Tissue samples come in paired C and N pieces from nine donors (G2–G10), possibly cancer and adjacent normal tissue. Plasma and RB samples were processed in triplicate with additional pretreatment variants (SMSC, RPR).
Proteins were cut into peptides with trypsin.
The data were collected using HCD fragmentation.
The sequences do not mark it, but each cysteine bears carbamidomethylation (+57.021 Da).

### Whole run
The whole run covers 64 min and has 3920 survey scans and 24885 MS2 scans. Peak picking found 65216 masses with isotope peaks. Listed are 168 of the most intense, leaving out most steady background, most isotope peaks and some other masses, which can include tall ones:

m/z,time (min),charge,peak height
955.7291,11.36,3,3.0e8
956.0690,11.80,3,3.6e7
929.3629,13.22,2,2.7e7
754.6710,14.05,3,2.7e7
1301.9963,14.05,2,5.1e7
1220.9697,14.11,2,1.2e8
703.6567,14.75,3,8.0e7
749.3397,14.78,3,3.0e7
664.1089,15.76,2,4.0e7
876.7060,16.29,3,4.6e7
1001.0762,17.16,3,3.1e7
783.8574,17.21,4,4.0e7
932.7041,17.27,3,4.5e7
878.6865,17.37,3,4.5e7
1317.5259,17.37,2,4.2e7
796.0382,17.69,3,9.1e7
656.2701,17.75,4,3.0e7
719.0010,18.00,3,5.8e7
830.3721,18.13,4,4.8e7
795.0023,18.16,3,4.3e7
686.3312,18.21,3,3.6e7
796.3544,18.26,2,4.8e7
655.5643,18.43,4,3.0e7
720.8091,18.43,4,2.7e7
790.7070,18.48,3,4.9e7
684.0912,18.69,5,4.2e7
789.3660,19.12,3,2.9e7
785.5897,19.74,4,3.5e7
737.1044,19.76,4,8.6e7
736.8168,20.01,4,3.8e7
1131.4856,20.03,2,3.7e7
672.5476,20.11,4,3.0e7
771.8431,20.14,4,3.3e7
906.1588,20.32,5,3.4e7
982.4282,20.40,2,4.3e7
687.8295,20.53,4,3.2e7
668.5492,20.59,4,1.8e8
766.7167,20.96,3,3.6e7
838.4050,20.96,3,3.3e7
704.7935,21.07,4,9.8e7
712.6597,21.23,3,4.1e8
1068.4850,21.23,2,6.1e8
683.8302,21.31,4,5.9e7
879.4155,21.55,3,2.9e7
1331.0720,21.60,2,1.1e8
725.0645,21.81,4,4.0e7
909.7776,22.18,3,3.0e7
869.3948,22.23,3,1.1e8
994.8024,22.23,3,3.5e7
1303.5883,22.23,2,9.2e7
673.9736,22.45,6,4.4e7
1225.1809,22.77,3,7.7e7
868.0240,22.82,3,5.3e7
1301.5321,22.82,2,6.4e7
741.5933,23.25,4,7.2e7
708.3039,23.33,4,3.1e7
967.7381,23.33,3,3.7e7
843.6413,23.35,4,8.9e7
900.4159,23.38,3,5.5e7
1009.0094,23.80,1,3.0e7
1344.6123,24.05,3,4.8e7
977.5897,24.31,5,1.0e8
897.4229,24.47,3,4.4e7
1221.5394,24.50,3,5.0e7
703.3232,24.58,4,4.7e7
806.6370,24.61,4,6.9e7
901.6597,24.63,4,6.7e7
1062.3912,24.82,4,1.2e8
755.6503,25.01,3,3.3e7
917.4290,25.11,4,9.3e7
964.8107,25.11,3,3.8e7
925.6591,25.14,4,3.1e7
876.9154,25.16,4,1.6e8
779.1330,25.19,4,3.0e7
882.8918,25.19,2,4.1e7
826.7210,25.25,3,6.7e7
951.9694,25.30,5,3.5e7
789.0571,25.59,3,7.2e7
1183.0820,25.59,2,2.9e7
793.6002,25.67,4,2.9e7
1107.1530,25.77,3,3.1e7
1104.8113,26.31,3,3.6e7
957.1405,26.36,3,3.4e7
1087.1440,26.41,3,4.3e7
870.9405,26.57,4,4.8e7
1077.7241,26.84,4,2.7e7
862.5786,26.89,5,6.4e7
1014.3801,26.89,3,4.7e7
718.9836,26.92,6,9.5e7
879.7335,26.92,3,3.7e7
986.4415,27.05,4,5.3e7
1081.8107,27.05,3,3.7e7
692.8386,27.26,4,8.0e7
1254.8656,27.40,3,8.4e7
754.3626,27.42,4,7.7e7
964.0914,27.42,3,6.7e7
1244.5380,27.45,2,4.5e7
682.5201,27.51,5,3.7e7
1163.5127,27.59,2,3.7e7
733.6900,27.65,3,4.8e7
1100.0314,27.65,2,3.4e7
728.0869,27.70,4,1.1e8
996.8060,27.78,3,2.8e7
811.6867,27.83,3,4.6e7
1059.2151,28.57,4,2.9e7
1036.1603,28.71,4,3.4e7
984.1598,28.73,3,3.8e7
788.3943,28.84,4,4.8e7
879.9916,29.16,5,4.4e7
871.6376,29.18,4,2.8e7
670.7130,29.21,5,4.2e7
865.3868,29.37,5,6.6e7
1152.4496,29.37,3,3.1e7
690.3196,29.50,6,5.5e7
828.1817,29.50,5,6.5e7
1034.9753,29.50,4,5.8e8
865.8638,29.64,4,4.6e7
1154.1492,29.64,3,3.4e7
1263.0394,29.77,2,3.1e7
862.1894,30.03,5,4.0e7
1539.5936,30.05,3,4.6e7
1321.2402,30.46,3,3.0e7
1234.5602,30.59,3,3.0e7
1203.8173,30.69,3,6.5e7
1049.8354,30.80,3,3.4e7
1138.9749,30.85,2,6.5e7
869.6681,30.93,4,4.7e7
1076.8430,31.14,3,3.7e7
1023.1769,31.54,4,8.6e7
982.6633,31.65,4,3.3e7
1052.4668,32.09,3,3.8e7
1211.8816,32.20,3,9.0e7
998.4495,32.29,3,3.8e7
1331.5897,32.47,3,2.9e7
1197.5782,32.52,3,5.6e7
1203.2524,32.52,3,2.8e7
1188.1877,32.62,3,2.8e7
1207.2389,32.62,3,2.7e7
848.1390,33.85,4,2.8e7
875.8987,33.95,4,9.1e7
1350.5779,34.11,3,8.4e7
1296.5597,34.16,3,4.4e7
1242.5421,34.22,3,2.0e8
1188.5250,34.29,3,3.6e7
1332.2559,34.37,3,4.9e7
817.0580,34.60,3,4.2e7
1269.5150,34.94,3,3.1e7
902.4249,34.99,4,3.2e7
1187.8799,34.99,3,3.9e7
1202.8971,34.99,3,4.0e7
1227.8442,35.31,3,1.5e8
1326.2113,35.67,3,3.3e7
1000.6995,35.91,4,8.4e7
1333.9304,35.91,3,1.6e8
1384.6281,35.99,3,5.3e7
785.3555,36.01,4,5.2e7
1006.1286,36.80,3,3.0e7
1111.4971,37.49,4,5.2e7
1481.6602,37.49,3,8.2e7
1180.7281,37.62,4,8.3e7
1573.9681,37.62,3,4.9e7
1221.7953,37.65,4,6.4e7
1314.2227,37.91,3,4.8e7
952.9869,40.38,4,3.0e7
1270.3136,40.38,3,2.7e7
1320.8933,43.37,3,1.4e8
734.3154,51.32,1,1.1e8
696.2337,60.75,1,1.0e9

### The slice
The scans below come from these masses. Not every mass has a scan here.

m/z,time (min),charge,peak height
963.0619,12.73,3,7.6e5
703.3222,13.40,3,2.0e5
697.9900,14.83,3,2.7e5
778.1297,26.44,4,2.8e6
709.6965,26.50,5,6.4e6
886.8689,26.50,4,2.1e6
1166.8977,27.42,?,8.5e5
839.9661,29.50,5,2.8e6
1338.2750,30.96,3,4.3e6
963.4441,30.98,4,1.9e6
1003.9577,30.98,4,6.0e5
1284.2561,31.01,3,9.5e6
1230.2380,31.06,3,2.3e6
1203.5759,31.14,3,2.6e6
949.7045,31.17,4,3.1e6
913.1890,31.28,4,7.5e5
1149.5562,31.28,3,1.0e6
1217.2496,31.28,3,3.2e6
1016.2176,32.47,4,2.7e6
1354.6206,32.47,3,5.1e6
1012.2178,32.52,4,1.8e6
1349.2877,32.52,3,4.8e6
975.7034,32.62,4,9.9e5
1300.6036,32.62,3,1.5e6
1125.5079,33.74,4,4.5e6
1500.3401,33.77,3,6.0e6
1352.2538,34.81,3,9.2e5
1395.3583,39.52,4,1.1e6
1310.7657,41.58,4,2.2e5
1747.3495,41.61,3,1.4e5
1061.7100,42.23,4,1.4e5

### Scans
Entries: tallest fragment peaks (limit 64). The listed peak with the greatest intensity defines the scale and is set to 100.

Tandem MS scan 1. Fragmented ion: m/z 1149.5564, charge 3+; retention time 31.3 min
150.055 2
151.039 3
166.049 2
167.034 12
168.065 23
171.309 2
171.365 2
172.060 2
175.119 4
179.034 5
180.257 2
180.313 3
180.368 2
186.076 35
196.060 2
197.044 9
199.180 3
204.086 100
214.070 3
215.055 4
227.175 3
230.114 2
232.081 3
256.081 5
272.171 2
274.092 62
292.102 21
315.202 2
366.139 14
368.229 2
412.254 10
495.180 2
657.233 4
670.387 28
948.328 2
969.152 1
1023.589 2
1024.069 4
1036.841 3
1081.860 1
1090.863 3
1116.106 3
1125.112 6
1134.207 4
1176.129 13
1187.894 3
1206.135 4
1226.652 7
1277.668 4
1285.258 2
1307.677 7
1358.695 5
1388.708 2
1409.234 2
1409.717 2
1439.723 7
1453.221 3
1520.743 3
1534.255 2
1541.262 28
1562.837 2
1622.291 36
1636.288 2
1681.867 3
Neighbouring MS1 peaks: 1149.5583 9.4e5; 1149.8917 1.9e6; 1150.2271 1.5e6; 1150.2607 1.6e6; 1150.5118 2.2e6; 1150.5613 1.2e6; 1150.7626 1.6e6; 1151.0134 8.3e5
Interpreted peaks: no assignments
Sequence: none found

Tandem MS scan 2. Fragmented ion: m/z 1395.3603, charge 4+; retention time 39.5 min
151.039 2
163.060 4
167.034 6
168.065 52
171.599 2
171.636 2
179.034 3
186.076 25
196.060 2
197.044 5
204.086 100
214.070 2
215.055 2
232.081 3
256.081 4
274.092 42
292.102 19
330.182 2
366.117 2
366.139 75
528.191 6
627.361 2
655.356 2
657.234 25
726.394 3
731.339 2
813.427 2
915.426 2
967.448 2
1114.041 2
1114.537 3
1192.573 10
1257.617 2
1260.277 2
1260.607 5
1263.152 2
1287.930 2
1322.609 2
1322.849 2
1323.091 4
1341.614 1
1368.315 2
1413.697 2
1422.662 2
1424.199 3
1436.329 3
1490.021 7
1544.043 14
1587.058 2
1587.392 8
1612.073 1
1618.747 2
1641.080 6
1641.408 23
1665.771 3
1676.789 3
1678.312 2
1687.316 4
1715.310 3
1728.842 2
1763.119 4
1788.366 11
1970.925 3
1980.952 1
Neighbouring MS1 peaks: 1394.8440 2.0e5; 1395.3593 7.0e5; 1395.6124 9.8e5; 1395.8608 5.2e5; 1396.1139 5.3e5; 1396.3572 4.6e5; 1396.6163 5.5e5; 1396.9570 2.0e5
Interpreted peaks: [(731.339, "y6"), (915.426, "y8 +PS"), (1257.617, "y10 +WR"), (1413.697, "y12 +GV"), (655.356, "b6"), (726.394, "b7 +A"), (813.427, "b8 +S"), (330.182, "b3-H2O"), (627.361, "a6"), (168.065, "ox HexNAc-2H2O"), (186.076, "ox HexNAc-H2O"), (204.086, "ox HexNAc"), (274.092, "ox NeuAc-H2O"), (292.102, "ox NeuAc"), (366.139, "ox HexHexNAc"), (528.191, "ox Hex2HexNAc"), (657.234, "ox HexHexNAcNeuAc"), (1192.573, "Y1^3"), (1260.277, "Y2^3"), (1368.315, "Y4^3"), (1788.366, "Y1^2"), (1970.925, "Y3^2"), (1260.607, "Y2^3 iso1")]
Sequence: FSLLGHASISCTVENETIGVWRPSPPTCEK carrying about 2206 Da of N-glycan of unsettled composition
Estimated confidence: probable, 90%

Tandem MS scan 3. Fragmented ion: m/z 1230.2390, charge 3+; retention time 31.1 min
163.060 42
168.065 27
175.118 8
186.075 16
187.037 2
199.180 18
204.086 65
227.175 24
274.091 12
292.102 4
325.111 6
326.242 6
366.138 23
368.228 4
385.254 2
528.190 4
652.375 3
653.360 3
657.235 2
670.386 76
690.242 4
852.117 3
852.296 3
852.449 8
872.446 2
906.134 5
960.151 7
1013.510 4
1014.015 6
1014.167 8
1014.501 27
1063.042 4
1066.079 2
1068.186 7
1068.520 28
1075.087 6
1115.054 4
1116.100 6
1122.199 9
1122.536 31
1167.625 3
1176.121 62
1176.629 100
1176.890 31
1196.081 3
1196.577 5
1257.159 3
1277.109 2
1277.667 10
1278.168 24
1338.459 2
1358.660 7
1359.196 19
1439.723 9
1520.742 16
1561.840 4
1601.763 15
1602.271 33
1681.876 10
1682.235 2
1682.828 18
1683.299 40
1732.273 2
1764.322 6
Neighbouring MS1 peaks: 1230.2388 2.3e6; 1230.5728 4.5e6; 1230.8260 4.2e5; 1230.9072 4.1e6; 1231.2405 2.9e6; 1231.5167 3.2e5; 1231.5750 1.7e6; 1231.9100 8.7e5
Interpreted peaks: [(175.118, "y1 +R"), (385.254, "y3 +PL"), (670.386, "y6 +PTS"), (872.446, "y8 +SD"), (227.175, "b2 +II"), (326.242, "b3 +V"), (368.228, "y3-NH3"), (652.375, "y6-H2O"), (653.360, "y6-NH3"), (199.180, "a2"), (168.065, "ox HexNAc-2H2O"), (186.075, "ox HexNAc-H2O"), (204.086, "ox HexNAc"), (366.138, "ox HexHexNAc"), (528.190, "ox Hex2HexNAc"), (852.117, "Y2^3"), (906.134, "Y3^3"), (960.151, "Y4^3"), (1014.167, "Y5^3"), (1176.121, "Y1^2"), (1277.667, "Y2^2"), (1439.723, "Y4^2"), (1520.742, "Y5^2"), (852.449, "Y2^3 iso1"), (1014.501, "Y5^3 iso1"), (1176.629, "Y1^2 iso1"), (1278.168, "Y2^2 iso1")]
Sequence: IIVPLNNRENISDPTSPLR carrying about 1541 Da of N-glycan of unsettled composition
Estimated confidence: probable, 90%

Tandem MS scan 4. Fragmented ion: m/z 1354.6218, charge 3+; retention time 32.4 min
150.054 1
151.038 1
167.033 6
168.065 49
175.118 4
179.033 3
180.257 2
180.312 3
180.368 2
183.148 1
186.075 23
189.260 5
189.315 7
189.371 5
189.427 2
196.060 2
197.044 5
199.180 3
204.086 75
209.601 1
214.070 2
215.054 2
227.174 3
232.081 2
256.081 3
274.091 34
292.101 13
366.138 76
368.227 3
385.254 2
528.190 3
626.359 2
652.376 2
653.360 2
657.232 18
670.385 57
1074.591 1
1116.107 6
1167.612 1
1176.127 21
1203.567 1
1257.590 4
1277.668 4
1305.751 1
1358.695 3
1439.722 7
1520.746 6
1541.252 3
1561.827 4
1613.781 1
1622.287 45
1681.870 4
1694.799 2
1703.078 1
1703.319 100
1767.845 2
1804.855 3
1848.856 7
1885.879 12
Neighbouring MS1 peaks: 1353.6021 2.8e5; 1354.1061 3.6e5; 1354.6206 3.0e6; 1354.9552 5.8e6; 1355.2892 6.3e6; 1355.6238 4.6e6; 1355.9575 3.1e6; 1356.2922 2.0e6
Interpreted peaks: [(175.118, "y1 +R"), (385.254, "y3 +PL"), (670.385, "y6 +PTS"), (227.174, "b2 +II"), (368.227, "y3-NH3"), (652.376, "y6-H2O"), (653.360, "y6-NH3"), (199.180, "a2"), (168.065, "ox HexNAc-2H2O"), (186.075, "ox HexNAc-H2O"), (204.086, "ox HexNAc"), (274.091, "ox NeuAc-H2O"), (292.101, "ox NeuAc"), (366.138, "ox HexHexNAc"), (528.190, "ox Hex2HexNAc"), (657.232, "ox HexHexNAcNeuAc"), (1074.591, "Y0^2"), (1176.127, "Y1^2"), (1277.668, "Y2^2"), (1358.695, "Y3^2"), (1439.722, "Y4^2"), (1520.746, "Y5^2")]
Sequence: IIVPLNNREN[Glycan:HexNAc4Hex5NeuAc1]ISDPTSPLR
Estimated confidence: probable, 90%

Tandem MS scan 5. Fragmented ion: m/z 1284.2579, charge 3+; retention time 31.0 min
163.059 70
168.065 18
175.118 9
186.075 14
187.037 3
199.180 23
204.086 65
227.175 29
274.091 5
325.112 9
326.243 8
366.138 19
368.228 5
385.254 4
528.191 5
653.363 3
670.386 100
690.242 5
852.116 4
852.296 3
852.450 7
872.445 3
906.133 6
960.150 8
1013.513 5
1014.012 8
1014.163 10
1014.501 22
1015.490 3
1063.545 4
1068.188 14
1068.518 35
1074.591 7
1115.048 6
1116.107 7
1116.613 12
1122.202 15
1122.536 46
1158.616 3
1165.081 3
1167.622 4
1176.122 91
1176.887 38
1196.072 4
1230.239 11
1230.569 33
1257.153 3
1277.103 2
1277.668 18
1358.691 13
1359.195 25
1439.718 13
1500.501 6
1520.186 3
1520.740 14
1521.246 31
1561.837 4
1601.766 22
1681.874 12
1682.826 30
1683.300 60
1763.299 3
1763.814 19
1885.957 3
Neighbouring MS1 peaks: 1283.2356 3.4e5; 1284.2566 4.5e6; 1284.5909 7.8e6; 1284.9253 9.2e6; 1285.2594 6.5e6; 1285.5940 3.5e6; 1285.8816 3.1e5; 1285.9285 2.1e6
Interpreted peaks: [(175.118, "y1 +R"), (385.254, "y3 +PL"), (670.386, "y6 +PTS"), (872.445, "y8 +SD"), (227.175, "b2 +II"), (326.243, "b3 +V"), (368.228, "y3-NH3"), (653.363, "y6-NH3"), (199.180, "a2"), (168.065, "ox HexNAc-2H2O"), (186.075, "ox HexNAc-H2O"), (204.086, "ox HexNAc"), (366.138, "ox HexHexNAc"), (528.191, "ox Hex2HexNAc"), (852.116, "Y2^3"), (906.133, "Y3^3"), (960.150, "Y4^3"), (1014.163, "Y5^3"), (1074.591, "Y0^2"), (1176.122, "Y1^2"), (1277.668, "Y2^2"), (1358.691, "Y3^2"), (1439.718, "Y4^2"), (1520.740, "Y5^2"), (852.450, "Y2^3 iso1"), (1014.501, "Y5^3 iso1"), (1359.195, "Y3^2 iso1"), (1521.246, "Y5^2 iso1")]
Sequence: IIVPLNNRENISDPTSPLR carrying about 1703 Da of N-glycan of unsettled composition
Estimated confidence: probable, 90%

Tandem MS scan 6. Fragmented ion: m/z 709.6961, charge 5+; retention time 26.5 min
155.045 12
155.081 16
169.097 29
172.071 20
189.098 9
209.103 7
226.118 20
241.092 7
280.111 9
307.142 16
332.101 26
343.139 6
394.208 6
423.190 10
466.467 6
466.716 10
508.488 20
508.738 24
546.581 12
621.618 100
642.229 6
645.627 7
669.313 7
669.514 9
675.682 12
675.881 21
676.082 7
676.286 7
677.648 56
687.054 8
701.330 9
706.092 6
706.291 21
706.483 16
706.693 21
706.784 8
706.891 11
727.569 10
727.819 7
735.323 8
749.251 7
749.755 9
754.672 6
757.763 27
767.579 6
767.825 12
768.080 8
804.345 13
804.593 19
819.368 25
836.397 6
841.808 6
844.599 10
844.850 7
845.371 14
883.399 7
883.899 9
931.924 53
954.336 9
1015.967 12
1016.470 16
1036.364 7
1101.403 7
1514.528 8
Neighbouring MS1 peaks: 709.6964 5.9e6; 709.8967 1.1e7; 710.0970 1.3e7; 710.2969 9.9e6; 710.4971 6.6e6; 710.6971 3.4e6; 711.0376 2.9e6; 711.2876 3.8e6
Interpreted peaks: [(307.142, "y2 +CK"), (845.371, "y7"), (423.190, "y7^2"), (735.323, "y13^2"), (819.368, "y15^2 +PA"), (546.581, "y15^3"), (883.399, "y17^2 +GA"), (931.924, "y18^2 +P"), (621.618, "y18^3"), (1015.967, "y20^2 +PA"), (677.648, "y20^3"), (701.330, "y21^3 +A"), (754.672, "y22^3 +C"), (172.071, "b2 +GN"), (332.101, "b3 +C"), (642.229, "b11^2"), (1514.528, "b13 +CA"), (757.763, "b13^2"), (841.808, "b15^2 +PA"), (155.045, "b2-NH3"), (749.251, "b13-NH3^2"), (706.092, "precursor-H2O^5"), (706.291, "precursor-NH3^5"), (155.081, "internal-PG"), (169.097, "internal-AP"), (209.103, "internal-HA"), (226.118, "internal-APG"), (394.208, "internal-PAPGA"), (749.755, "b13-NH3^2 iso1"), (883.899, "y17^2 iso1"), (1016.470, "y20^2 iso1")]
Sequence: GNCFCYGHASECAPAPGAPAHAEGMVHGACICK
Estimated confidence: probable, 90%

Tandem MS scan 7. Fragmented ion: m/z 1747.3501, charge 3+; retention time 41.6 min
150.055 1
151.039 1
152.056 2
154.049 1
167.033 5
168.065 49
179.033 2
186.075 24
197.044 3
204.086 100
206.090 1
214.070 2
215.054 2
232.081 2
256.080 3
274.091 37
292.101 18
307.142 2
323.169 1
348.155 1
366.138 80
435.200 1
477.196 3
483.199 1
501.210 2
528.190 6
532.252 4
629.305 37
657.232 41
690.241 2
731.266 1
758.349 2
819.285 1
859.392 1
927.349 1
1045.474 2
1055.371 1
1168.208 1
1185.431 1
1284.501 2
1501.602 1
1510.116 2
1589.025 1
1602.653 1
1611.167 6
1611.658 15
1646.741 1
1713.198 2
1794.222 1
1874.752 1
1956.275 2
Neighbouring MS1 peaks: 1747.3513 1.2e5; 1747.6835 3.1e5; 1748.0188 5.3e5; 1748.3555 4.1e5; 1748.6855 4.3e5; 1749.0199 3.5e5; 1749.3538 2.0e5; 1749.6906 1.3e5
Interpreted peaks: [(307.142, "y2 +CK"), (435.200, "y3 +Q"), (532.252, "y4 +P"), (629.305, "y5 +P"), (758.349, "y6 +E"), (859.392, "y7 +T"), (1045.474, "y8 +W"), (348.155, "b3 +SPY"), (477.196, "b4 +E"), (927.349, "b8"), (1185.431, "b10 +EE"), (1284.501, "b11 +V"), (168.065, "ox HexNAc-2H2O"), (186.075, "ox HexNAc-H2O"), (204.086, "ox HexNAc"), (274.091, "ox NeuAc-H2O"), (292.101, "ox NeuAc"), (366.138, "ox HexHexNAc"), (528.190, "ox Hex2HexNAc"), (657.232, "ox HexHexNAcNeuAc"), (1611.167, "Y1^2"), (1874.752, "Y4^2"), (323.169, "internal-PPQ"), (483.199, "internal-PPQC"), (1611.658, "Y1^2 iso1")]
Sequence: SPYEMFGDEEVMCLNGNWTEPPQCK plus an N-glycan near 2222 Da; its composition is open
Estimated confidence: probable, 90%

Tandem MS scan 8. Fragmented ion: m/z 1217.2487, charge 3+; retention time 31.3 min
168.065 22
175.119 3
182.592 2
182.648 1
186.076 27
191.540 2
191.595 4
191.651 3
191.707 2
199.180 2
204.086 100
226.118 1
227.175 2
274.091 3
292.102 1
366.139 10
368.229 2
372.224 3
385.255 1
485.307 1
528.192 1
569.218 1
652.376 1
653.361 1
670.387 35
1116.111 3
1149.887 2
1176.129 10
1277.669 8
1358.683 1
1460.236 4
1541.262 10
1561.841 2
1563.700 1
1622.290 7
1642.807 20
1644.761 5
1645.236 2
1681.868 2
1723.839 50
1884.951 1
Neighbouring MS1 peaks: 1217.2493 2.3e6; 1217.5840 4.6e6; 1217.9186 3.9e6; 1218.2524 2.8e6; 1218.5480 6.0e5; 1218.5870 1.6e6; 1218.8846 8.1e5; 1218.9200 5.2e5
Interpreted peaks: [(175.119, "y1 +R"), (385.255, "y3 +PL"), (670.387, "y6 +PTS"), (227.175, "b2 +II"), (368.229, "y3-NH3"), (652.376, "y6-H2O"), (653.361, "y6-NH3"), (199.180, "a2"), (168.065, "ox HexNAc-2H2O"), (186.076, "ox HexNAc-H2O"), (204.086, "ox HexNAc"), (366.139, "ox HexHexNAc"), (528.192, "ox Hex2HexNAc"), (1176.129, "Y1^2"), (1277.669, "Y2^2"), (1358.683, "Y3^2")]
Sequence: IIVPLNNRENISDPTSPLR with an N-glycan of about 1502 Da, composition not settled
Estimated confidence: probable, 90%

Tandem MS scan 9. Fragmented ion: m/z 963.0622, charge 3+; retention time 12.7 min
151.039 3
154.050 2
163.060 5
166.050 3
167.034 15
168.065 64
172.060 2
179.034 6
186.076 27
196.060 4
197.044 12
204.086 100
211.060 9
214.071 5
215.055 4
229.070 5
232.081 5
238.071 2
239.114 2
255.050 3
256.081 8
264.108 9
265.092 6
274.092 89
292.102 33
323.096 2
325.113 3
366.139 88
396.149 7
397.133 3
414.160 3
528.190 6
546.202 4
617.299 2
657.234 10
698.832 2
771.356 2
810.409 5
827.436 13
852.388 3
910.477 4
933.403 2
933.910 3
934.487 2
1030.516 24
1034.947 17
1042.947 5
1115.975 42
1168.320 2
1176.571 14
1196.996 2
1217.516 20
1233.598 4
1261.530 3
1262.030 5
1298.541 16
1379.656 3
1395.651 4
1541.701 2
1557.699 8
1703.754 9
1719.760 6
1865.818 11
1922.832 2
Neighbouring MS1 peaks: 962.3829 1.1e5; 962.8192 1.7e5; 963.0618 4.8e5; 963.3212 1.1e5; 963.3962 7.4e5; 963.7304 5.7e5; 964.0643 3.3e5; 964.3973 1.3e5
Interpreted peaks: no assignments
Sequence: none found

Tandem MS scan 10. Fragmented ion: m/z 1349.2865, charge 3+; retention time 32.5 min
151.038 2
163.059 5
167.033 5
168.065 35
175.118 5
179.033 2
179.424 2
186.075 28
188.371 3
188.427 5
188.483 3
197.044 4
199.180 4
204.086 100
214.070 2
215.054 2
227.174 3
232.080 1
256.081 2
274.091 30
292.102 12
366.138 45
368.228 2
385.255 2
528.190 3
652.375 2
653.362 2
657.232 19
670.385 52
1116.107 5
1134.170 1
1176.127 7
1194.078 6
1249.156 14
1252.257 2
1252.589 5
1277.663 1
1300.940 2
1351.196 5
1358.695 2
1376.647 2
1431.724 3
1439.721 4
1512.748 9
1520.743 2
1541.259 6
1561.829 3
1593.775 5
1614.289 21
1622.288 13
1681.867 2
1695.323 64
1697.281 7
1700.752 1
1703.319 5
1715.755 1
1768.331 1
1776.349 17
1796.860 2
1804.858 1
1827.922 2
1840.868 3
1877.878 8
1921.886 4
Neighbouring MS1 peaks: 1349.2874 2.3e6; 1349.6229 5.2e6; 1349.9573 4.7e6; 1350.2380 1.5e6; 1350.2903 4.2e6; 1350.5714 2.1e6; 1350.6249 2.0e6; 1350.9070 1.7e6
Interpreted peaks: [(175.118, "y1 +R"), (385.255, "y3 +PL"), (670.385, "y6 +PTS"), (227.174, "b2 +II"), (368.228, "y3-NH3"), (652.375, "y6-H2O"), (653.362, "y6-NH3"), (199.180, "a2"), (168.065, "ox HexNAc-2H2O"), (186.075, "ox HexNAc-H2O"), (204.086, "ox HexNAc"), (274.091, "ox NeuAc-H2O"), (292.102, "ox NeuAc"), (366.138, "ox HexHexNAc"), (528.190, "ox Hex2HexNAc"), (657.232, "ox HexHexNAcNeuAc"), (1176.127, "Y1^2"), (1249.156, "Y1+Fuc^2"), (1277.663, "Y2^2"), (1358.695, "Y3^2"), (1439.721, "Y4^2"), (1520.743, "Y5^2")]
Sequence: IIVPLNNREN[Glycan:HexNAc4Hex4Fuc1NeuAc1]ISDPTSPLR
Estimated confidence: probable, 90%

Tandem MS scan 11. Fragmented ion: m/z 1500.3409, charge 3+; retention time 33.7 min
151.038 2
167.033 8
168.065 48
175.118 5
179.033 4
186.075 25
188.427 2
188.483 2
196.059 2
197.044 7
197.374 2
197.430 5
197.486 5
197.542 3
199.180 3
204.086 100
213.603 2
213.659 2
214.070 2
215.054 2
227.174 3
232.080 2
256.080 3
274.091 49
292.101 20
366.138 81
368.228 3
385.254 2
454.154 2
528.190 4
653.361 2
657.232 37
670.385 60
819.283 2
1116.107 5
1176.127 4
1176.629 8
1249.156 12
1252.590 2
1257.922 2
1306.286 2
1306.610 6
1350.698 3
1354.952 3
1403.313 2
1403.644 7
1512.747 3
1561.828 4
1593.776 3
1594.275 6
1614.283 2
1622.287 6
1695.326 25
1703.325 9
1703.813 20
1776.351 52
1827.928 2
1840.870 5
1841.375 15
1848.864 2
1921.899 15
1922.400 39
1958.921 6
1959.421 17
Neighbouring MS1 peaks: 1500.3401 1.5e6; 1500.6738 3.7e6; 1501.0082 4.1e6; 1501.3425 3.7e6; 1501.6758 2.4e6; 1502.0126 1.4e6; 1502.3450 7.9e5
Interpreted peaks: [(175.118, "y1 +R"), (385.254, "y3 +PL"), (670.385, "y6 +PTS"), (227.174, "b2 +II"), (368.228, "y3-NH3"), (653.361, "y6-NH3"), (199.180, "a2"), (168.065, "ox HexNAc-2H2O"), (186.075, "ox HexNAc-H2O"), (204.086, "ox HexNAc"), (274.091, "ox NeuAc-H2O"), (292.101, "ox NeuAc"), (366.138, "ox HexHexNAc"), (528.190, "ox Hex2HexNAc"), (657.232, "ox HexHexNAcNeuAc"), (1176.127, "Y1^2"), (1249.156, "Y1+Fuc^2"), (1350.698, "Y2+Fuc^2"), (1176.629, "Y1^2 iso1")]
Sequence: IIVPLNNREN[Glycan:HexNAc4Hex5Fuc1NeuAc2]ISDPTSPLR
Estimated confidence: probable, 90%

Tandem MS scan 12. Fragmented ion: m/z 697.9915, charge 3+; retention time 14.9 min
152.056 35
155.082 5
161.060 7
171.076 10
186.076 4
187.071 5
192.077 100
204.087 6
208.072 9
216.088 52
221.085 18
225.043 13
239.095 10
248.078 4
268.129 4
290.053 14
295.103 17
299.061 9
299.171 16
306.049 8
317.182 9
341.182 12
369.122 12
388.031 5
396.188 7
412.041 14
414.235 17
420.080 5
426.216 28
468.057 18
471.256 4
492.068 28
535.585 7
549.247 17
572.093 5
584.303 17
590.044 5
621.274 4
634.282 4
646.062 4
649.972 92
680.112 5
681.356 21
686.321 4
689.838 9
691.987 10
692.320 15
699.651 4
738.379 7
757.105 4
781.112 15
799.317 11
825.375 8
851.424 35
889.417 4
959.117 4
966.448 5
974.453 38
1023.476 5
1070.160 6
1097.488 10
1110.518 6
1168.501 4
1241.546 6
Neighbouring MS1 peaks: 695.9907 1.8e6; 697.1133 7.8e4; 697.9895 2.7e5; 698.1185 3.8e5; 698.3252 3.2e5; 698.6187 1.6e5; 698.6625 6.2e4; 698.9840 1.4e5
Interpreted peaks: [(317.182, "y3 +P[Oxidation]GK"), (414.235, "y4 +P"), (471.256, "y5 +G"), (584.303, "y6 +P[Oxidation]"), (681.356, "y7 +P"), (341.182, "y7^2"), (738.379, "y8 +G"), (851.424, "y9 +P[Oxidation]"), (426.216, "y9^2"), (966.448, "y10 +D"), (1023.476, "y11 +G"), (825.375, "y18^2"), (889.417, "y19^2 +K"), (974.453, "y21^2 +P[Oxidation]G"), (649.972, "y21^3"), (1241.546, "b14"), (621.274, "b14^2"), (299.171, "y3-H2O"), (691.987, "precursor-H2O^3"), (692.320, "precursor-NH3^3"), (268.129, "internal-P[Oxidation]GP"), (396.188, "internal-P[Oxidation]GPQ")]
Sequence: GSP[Oxidation]GKP[Oxidation]GPQGSSGDP[Oxidation]GPP[Oxidation]GPP[Oxidation]GK
Estimated confidence: likely, 65%
Could also be: GSP[Oxidation]GKPGP[Oxidation]QGSSGDP[Oxidation]GPP[Oxidation]GPP[Oxidation]GK (unlikely, 5%)

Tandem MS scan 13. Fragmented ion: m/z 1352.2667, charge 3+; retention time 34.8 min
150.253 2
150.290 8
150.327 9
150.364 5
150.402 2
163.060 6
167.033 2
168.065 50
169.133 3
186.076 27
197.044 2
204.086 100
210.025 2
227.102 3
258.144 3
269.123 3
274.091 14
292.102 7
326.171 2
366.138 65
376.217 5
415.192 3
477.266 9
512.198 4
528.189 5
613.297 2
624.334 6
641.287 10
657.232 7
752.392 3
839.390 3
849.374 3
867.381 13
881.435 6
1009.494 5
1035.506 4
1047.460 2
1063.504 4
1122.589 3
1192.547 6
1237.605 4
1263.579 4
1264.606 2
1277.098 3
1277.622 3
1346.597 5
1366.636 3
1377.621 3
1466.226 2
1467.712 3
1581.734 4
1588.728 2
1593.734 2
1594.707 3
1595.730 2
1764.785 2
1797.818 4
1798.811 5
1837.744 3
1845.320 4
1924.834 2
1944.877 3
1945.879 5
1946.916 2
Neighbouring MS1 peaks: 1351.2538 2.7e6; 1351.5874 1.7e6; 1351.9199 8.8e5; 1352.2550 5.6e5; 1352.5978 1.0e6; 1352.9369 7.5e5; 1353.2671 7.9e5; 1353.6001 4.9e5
Interpreted peaks: [(376.217, "y3 +TQK"), (477.266, "y4 +T"), (624.334, "y5 +F"), (752.392, "y6 +Q"), (881.435, "y7 +E"), (1009.494, "y8 +Q"), (1122.589, "y9 +L"), (1237.605, "y10 +D"), (1366.636, "y11 +E"), (1581.734, "y13 +NT"), (1797.818, "y15 +SE"), (1944.877, "y16 +F"), (1594.707, "y28^2"), (415.192, "b3 +ERE"), (641.287, "b5 +PE"), (867.381, "b7 +PE"), (1063.504, "b9 +PV"), (1192.547, "b10 +E"), (1263.579, "b11 +A"), (1377.621, "b12 +N"), (258.144, "y2-NH3"), (269.123, "b2-NH3"), (849.374, "b7-H2O"), (613.297, "a5"), (839.390, "a7"), (1035.506, "a9"), (1346.597, "precursor-NH3^3"), (326.171, "internal-EPV"), (1798.811, "y15 iso1"), (1945.879, "y16 iso1")]
Sequence: EREPEPEPVEANSEESDSVFSENTEDLQEQFTTQK
Estimated confidence: confident, 99%

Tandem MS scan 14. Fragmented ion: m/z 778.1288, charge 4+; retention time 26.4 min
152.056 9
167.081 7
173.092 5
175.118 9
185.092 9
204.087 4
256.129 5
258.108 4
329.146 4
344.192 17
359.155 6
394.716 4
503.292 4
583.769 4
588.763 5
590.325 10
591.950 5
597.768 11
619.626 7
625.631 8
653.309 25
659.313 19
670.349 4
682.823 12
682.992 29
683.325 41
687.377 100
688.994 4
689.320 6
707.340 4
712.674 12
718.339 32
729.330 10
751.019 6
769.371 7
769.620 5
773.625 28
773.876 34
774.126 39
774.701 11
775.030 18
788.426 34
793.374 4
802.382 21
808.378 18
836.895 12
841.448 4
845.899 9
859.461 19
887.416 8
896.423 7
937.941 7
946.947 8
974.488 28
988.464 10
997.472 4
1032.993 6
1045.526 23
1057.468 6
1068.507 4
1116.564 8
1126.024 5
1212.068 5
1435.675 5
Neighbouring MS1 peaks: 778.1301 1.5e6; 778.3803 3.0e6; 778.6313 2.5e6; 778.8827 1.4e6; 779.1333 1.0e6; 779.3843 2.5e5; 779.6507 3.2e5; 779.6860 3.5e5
Interpreted peaks: [(175.118, "y1 +R"), (503.292, "y5"), (590.325, "y6 +S"), (687.377, "y7 +P"), (344.192, "y7^2"), (788.426, "y8 +T"), (394.716, "y8^2"), (859.461, "y9 +A"), (974.488, "y10 +D"), (1045.526, "y11 +A"), (1116.564, "y12 +A"), (729.330, "b7"), (1057.468, "b11"), (597.768, "b12^2 +H"), (682.823, "b14^2 +LG"), (1435.675, "b15 +A"), (718.339, "b15^2"), (802.382, "b17^2 +PA"), (845.899, "b18^2 +S"), (896.423, "b19^2 +T"), (946.947, "b20^2 +T"), (997.472, "b21^2 +T"), (1032.993, "b22^2 +A"), (688.994, "b22^3"), (1068.507, "b23^2 +A"), (712.674, "b23^3"), (1126.024, "b24^2 +D"), (751.019, "b24^3"), (774.701, "b25^3 +A"), (1212.068, "b26^2 +T"), (808.378, "b26^3"), (670.349, "y7-NH3"), (841.448, "y9-H2O"), (588.763, "b12-H2O^2"), (793.374, "b17-H2O^2"), (836.895, "b18-H2O^2"), (887.416, "b19-H2O^2"), (937.941, "b20-H2O^2"), (988.464, "b21-H2O^2"), (773.625, "precursor-H2O^4"), (773.876, "precursor-NH3^4"), (167.081, "internal-PS-H2O"), (173.092, "internal-TA"), (185.092, "internal-PS"), (256.129, "internal-PAS"), (258.108, "internal-AAD"), (329.146, "internal-PGSS"), (359.155, "internal-TAAD"), (774.126, "precursor-NH3^4 iso1"), (775.030, "b25^3 iso1")]
Sequence: DSRPAMAPGSSHLGAPASTTTAADATPSGSLAR
Estimated confidence: confident, 99%

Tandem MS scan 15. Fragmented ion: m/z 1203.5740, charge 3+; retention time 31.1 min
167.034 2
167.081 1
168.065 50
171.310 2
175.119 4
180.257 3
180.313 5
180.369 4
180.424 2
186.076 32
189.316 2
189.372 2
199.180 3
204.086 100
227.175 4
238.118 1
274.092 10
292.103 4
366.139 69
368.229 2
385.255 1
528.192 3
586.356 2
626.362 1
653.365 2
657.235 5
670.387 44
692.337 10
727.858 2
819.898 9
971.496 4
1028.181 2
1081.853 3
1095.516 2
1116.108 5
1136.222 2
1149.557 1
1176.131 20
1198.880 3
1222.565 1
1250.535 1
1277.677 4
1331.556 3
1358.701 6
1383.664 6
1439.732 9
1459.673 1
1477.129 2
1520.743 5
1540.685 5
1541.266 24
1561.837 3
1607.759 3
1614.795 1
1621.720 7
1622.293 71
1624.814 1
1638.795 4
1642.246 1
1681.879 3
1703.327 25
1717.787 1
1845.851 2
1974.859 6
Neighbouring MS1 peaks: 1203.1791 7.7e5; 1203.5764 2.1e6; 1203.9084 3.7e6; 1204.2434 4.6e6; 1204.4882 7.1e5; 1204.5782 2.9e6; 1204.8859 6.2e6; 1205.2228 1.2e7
Interpreted peaks: [(175.119, "y1 +R"), (385.255, "y3 +PL"), (670.387, "y6 +PTS"), (227.175, "b2 +II"), (368.229, "y3-NH3"), (653.365, "y6-NH3"), (199.180, "a2"), (168.065, "ox HexNAc-2H2O"), (186.076, "ox HexNAc-H2O"), (204.086, "ox HexNAc"), (366.139, "ox HexHexNAc"), (528.192, "ox Hex2HexNAc"), (1176.131, "Y1^2"), (1277.677, "Y2^2"), (1358.701, "Y3^2"), (1439.732, "Y4^2"), (1520.743, "Y5^2")]
Sequence: IIVPLNNRENISDPTSPLR plus an N-glycan near 1461 Da; its composition is open
Estimated confidence: probable, 90%

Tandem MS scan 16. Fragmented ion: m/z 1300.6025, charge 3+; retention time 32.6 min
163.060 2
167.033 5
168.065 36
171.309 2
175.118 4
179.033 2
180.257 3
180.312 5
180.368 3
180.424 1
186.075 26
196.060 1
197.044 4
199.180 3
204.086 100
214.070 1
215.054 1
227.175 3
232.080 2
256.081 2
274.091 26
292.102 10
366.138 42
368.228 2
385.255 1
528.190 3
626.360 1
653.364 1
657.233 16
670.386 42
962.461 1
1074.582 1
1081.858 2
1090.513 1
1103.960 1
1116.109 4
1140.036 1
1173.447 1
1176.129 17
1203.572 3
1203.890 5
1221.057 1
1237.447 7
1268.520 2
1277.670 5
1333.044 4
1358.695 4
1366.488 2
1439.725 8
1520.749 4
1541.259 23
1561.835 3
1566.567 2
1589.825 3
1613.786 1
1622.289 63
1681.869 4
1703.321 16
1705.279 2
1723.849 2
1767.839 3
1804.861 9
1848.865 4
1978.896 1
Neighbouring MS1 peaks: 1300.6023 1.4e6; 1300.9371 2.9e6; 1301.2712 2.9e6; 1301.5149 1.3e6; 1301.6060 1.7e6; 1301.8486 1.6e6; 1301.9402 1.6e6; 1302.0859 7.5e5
Interpreted peaks: [(175.118, "y1 +R"), (385.255, "y3 +PL"), (670.386, "y6 +PTS"), (227.175, "b2 +II"), (368.228, "y3-NH3"), (653.364, "y6-NH3"), (199.180, "a2"), (168.065, "ox HexNAc-2H2O"), (186.075, "ox HexNAc-H2O"), (204.086, "ox HexNAc"), (274.091, "ox NeuAc-H2O"), (292.102, "ox NeuAc"), (366.138, "ox HexHexNAc"), (528.190, "ox Hex2HexNAc"), (657.233, "ox HexHexNAcNeuAc"), (1074.582, "Y0^2"), (1176.129, "Y1^2"), (1277.670, "Y2^2"), (1358.695, "Y3^2"), (1439.725, "Y4^2"), (1520.749, "Y5^2")]
Sequence: IIVPLNNREN[Glycan:HexNAc4Hex4NeuAc1]ISDPTSPLR
Estimated confidence: probable, 90%

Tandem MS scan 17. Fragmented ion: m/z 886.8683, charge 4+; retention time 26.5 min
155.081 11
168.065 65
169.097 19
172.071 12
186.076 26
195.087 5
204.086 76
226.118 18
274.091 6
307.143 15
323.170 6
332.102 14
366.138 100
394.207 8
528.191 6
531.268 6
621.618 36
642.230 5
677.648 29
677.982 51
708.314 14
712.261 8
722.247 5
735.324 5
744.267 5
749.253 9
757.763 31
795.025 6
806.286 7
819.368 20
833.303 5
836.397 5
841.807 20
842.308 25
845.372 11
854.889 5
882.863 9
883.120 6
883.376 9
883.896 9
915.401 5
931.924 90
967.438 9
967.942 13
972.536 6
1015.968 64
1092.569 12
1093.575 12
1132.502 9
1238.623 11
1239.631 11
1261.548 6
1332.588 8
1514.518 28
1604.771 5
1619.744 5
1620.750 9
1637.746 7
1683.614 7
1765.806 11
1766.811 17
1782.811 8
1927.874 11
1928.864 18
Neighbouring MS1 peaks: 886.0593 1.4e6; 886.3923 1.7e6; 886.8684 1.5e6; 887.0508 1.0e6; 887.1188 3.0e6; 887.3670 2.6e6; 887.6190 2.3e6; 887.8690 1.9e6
The same neutral mass as scan 6, in a different charge state and at about the same time. Shared peaks include that scan's y2, y7, y13^2, y15^2, y18^2, y18^3, y20^2 and y20^3.
Interpreted peaks: [(307.143, "y2 +CK"), (708.314, "y6"), (845.372, "y7 +H"), (1132.502, "y10 +GMV"), (1261.548, "y11 +E"), (1332.588, "y12 +A"), (735.324, "y13^2 +H"), (819.368, "y15^2 +PA"), (854.889, "y16^2 +A"), (931.924, "y18^2 +PG"), (621.618, "y18^3"), (967.438, "y19^2 +A"), (1015.968, "y20^2 +P"), (677.648, "y20^3"), (172.071, "b2 +GN"), (332.102, "b3 +C"), (642.230, "b11^2"), (722.247, "b12^2 +C"), (1514.518, "b13 +A"), (757.763, "b13^2"), (806.286, "b14^2 +P"), (841.807, "b15^2 +A"), (749.253, "b13-NH3^2"), (155.081, "internal-PG"), (169.097, "internal-AP"), (195.087, "internal-GH"), (226.118, "internal-APG"), (323.170, "internal-PAPG"), (394.207, "internal-PAPGA"), (528.191, "internal-FCYG"), (531.268, "internal-PGAPAH"), (677.982, "y20^3 iso1"), (842.308, "b15^2 iso1"), (967.942, "y19^2 iso1")]
Sequence: GNCFCYGHASECAPAPGAPAHAEGMVHGACICK
Estimated confidence: confident, 99%

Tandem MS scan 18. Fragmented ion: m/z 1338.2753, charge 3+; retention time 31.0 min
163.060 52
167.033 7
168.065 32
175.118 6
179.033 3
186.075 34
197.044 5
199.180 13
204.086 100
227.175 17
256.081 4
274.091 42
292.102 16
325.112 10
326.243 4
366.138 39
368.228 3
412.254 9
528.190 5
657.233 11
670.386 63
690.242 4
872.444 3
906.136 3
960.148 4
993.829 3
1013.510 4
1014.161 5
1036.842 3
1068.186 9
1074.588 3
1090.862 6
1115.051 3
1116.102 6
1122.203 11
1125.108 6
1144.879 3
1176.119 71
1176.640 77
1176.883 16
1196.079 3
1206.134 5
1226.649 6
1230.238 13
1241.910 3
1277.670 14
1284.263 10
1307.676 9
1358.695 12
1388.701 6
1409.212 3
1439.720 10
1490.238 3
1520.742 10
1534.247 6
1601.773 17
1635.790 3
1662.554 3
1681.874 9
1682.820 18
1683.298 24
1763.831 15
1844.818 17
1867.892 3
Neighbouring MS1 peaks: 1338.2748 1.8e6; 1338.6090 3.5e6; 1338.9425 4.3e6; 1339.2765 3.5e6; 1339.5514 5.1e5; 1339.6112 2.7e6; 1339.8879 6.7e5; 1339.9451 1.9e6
Interpreted peaks: [(175.118, "y1 +R"), (670.386, "y6"), (872.444, "y8 +SD"), (227.175, "b2 +II"), (326.243, "b3 +V"), (368.228, "y3-NH3"), (199.180, "a2"), (168.065, "ox HexNAc-2H2O"), (186.075, "ox HexNAc-H2O"), (204.086, "ox HexNAc"), (366.138, "ox HexHexNAc"), (528.190, "ox Hex2HexNAc"), (906.136, "Y3^3"), (960.148, "Y4^3"), (1014.161, "Y5^3"), (1074.588, "Y0^2"), (1176.119, "Y1^2"), (1277.670, "Y2^2"), (1358.695, "Y3^2"), (1439.720, "Y4^2"), (1520.742, "Y5^2")]
Sequence: IIVPLNNRENISDPTSPLR carrying about 1865 Da of N-glycan of unsettled composition
Estimated confidence: probable, 90%

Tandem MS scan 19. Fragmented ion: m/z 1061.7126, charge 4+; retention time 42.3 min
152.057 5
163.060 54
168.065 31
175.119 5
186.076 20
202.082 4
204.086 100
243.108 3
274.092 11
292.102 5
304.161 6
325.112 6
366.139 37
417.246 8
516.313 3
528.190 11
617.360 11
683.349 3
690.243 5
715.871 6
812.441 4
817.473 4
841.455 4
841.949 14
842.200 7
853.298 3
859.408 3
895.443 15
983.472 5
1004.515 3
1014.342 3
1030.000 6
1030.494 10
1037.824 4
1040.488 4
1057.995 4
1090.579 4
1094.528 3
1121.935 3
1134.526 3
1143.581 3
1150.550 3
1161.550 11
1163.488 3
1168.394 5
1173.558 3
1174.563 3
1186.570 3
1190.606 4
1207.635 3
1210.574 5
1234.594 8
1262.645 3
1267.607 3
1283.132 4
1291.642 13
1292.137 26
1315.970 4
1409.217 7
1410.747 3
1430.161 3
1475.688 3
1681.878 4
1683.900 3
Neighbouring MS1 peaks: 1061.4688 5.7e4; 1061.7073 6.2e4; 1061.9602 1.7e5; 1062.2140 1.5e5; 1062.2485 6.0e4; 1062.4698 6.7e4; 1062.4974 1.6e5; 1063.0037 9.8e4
Interpreted peaks: no assignments
Sequence: no peptide assigned

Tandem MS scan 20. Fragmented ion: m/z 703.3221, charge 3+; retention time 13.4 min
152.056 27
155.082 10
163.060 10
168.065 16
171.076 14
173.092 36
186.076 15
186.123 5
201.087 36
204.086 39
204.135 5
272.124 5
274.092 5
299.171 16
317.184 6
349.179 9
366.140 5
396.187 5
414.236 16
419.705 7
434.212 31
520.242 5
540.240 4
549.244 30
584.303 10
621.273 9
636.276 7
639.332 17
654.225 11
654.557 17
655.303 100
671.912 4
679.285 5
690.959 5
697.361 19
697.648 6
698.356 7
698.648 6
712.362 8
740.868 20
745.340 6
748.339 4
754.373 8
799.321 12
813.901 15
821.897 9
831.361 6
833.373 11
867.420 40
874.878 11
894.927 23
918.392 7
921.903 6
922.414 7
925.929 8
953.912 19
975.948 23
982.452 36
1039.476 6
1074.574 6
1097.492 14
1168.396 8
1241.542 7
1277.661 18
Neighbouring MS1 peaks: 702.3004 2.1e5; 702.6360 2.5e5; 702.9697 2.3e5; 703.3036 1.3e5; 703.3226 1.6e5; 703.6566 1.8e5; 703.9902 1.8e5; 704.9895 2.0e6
Interpreted peaks: [(204.135, "y2 +GK"), (317.184, "y3 +P[Oxidation]"), (414.236, "y4 +P"), (584.303, "y6 +P[Oxidation]G"), (697.361, "y7 +P[Oxidation]"), (349.179, "y7^2"), (754.373, "y8 +G"), (867.420, "y9 +P[Oxidation]"), (434.212, "y9^2"), (1039.476, "y11 +GD"), (520.242, "y11^2"), (748.339, "y16^2"), (833.373, "y18^2 +P[Oxidation]G"), (925.929, "y20^2 +GK"), (655.303, "y21^3 +P[Oxidation]"), (419.705, "b9^2"), (982.452, "b11 +GS"), (1241.542, "b14 +SGD"), (621.273, "b14^2"), (186.123, "y2-H2O"), (299.171, "y3-H2O"), (697.648, "precursor-NH3^3"), (396.187, "internal-P[Oxidation]GPQ"), (540.240, "internal-P[Oxidation]GPQGS")]
Sequence: GSP[Oxidation]GKP[Oxidation]GPQGSSGDP[Oxidation]GP[Oxidation]P[Oxidation]GPP[Oxidation]GK
Estimated confidence: likely, 70%

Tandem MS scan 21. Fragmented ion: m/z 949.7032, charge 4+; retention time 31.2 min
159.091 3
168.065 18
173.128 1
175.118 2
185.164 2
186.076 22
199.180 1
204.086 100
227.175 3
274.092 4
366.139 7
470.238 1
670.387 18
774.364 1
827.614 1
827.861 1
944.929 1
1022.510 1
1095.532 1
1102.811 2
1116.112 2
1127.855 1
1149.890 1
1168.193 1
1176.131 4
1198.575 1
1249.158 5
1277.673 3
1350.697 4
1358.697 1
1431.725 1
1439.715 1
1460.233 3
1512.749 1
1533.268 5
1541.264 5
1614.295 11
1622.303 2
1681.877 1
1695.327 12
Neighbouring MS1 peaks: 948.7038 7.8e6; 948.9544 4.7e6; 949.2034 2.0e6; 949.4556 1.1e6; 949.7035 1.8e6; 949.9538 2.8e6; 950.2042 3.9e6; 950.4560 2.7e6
Interpreted peaks: no assignments
Sequence: unknown

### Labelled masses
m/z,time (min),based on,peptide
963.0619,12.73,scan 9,unlabelled
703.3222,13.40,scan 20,GSP[Oxidation]GKP[Oxidation]GPQGSSGDP[Oxidation]GP[Oxidation]P[Oxidation]GPP[Oxidation]GK (uncertain)
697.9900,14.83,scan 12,GSP[Oxidation]GKP[Oxidation]GPQGSSGDP[Oxidation]GPP[Oxidation]GPP[Oxidation]GK (uncertain)
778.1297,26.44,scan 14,DSRPAMAPGSSHLGAPASTTTAADATPSGSLAR
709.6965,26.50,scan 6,GNCFCYGHASECAPAPGAPAHAEGMVHGACICK
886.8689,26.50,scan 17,GNCFCYGHASECAPAPGAPAHAEGMVHGACICK
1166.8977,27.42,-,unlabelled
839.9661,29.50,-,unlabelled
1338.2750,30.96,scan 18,"IIVPLNNRENISDPTSPLR with an N-glycan of about 1865 Da, composition not settled"
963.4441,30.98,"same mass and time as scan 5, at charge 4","IIVPLNNRENISDPTSPLR with an N-glycan of about 1703 Da, composition not settled"
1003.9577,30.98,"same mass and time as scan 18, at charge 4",IIVPLNNRENISDPTSPLR plus an N-glycan near 1865 Da; its composition is open
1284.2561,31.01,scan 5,IIVPLNNRENISDPTSPLR carrying about 1703 Da of N-glycan of unsettled composition
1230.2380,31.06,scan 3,"IIVPLNNRENISDPTSPLR with an N-glycan of about 1541 Da, composition not settled"
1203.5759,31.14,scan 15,IIVPLNNRENISDPTSPLR carrying about 1461 Da of N-glycan of unsettled composition
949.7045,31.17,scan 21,unlabelled
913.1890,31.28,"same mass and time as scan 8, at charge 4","IIVPLNNRENISDPTSPLR, glycosylated (about 1502 Da of glycan, composition uncertain)"
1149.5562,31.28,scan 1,unlabelled
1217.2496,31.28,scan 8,"IIVPLNNRENISDPTSPLR with an N-glycan of about 1502 Da, composition not settled"
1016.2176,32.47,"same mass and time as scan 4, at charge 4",IIVPLNNREN[Glycan:HexNAc4Hex5NeuAc1]ISDPTSPLR
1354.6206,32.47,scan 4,IIVPLNNREN[Glycan:HexNAc4Hex5NeuAc1]ISDPTSPLR
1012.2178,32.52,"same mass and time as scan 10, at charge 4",IIVPLNNREN[Glycan:HexNAc4Hex4Fuc1NeuAc1]ISDPTSPLR
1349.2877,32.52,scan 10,IIVPLNNREN[Glycan:HexNAc4Hex4Fuc1NeuAc1]ISDPTSPLR
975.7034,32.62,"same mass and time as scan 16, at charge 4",IIVPLNNREN[Glycan:HexNAc4Hex4NeuAc1]ISDPTSPLR
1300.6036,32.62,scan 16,IIVPLNNREN[Glycan:HexNAc4Hex4NeuAc1]ISDPTSPLR
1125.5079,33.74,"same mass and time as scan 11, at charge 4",IIVPLNNREN[Glycan:HexNAc4Hex5Fuc1NeuAc2]ISDPTSPLR
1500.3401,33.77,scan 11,IIVPLNNREN[Glycan:HexNAc4Hex5Fuc1NeuAc2]ISDPTSPLR
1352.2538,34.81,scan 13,EREPEPEPVEANSEESDSVFSENTEDLQEQFTTQK
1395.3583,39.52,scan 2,FSLLGHASISCTVENETIGVWRPSPPTCEK plus an N-glycan near 2206 Da; its composition is open
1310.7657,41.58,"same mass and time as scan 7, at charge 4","SPYEMFGDEEVMCLNGNWTEPPQCK, glycosylated (about 2222 Da of glycan, composition uncertain)"
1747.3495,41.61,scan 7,SPYEMFGDEEVMCLNGNWTEPPQCK carrying about 2222 Da of N-glycan of unsettled composition
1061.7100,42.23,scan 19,unlabelled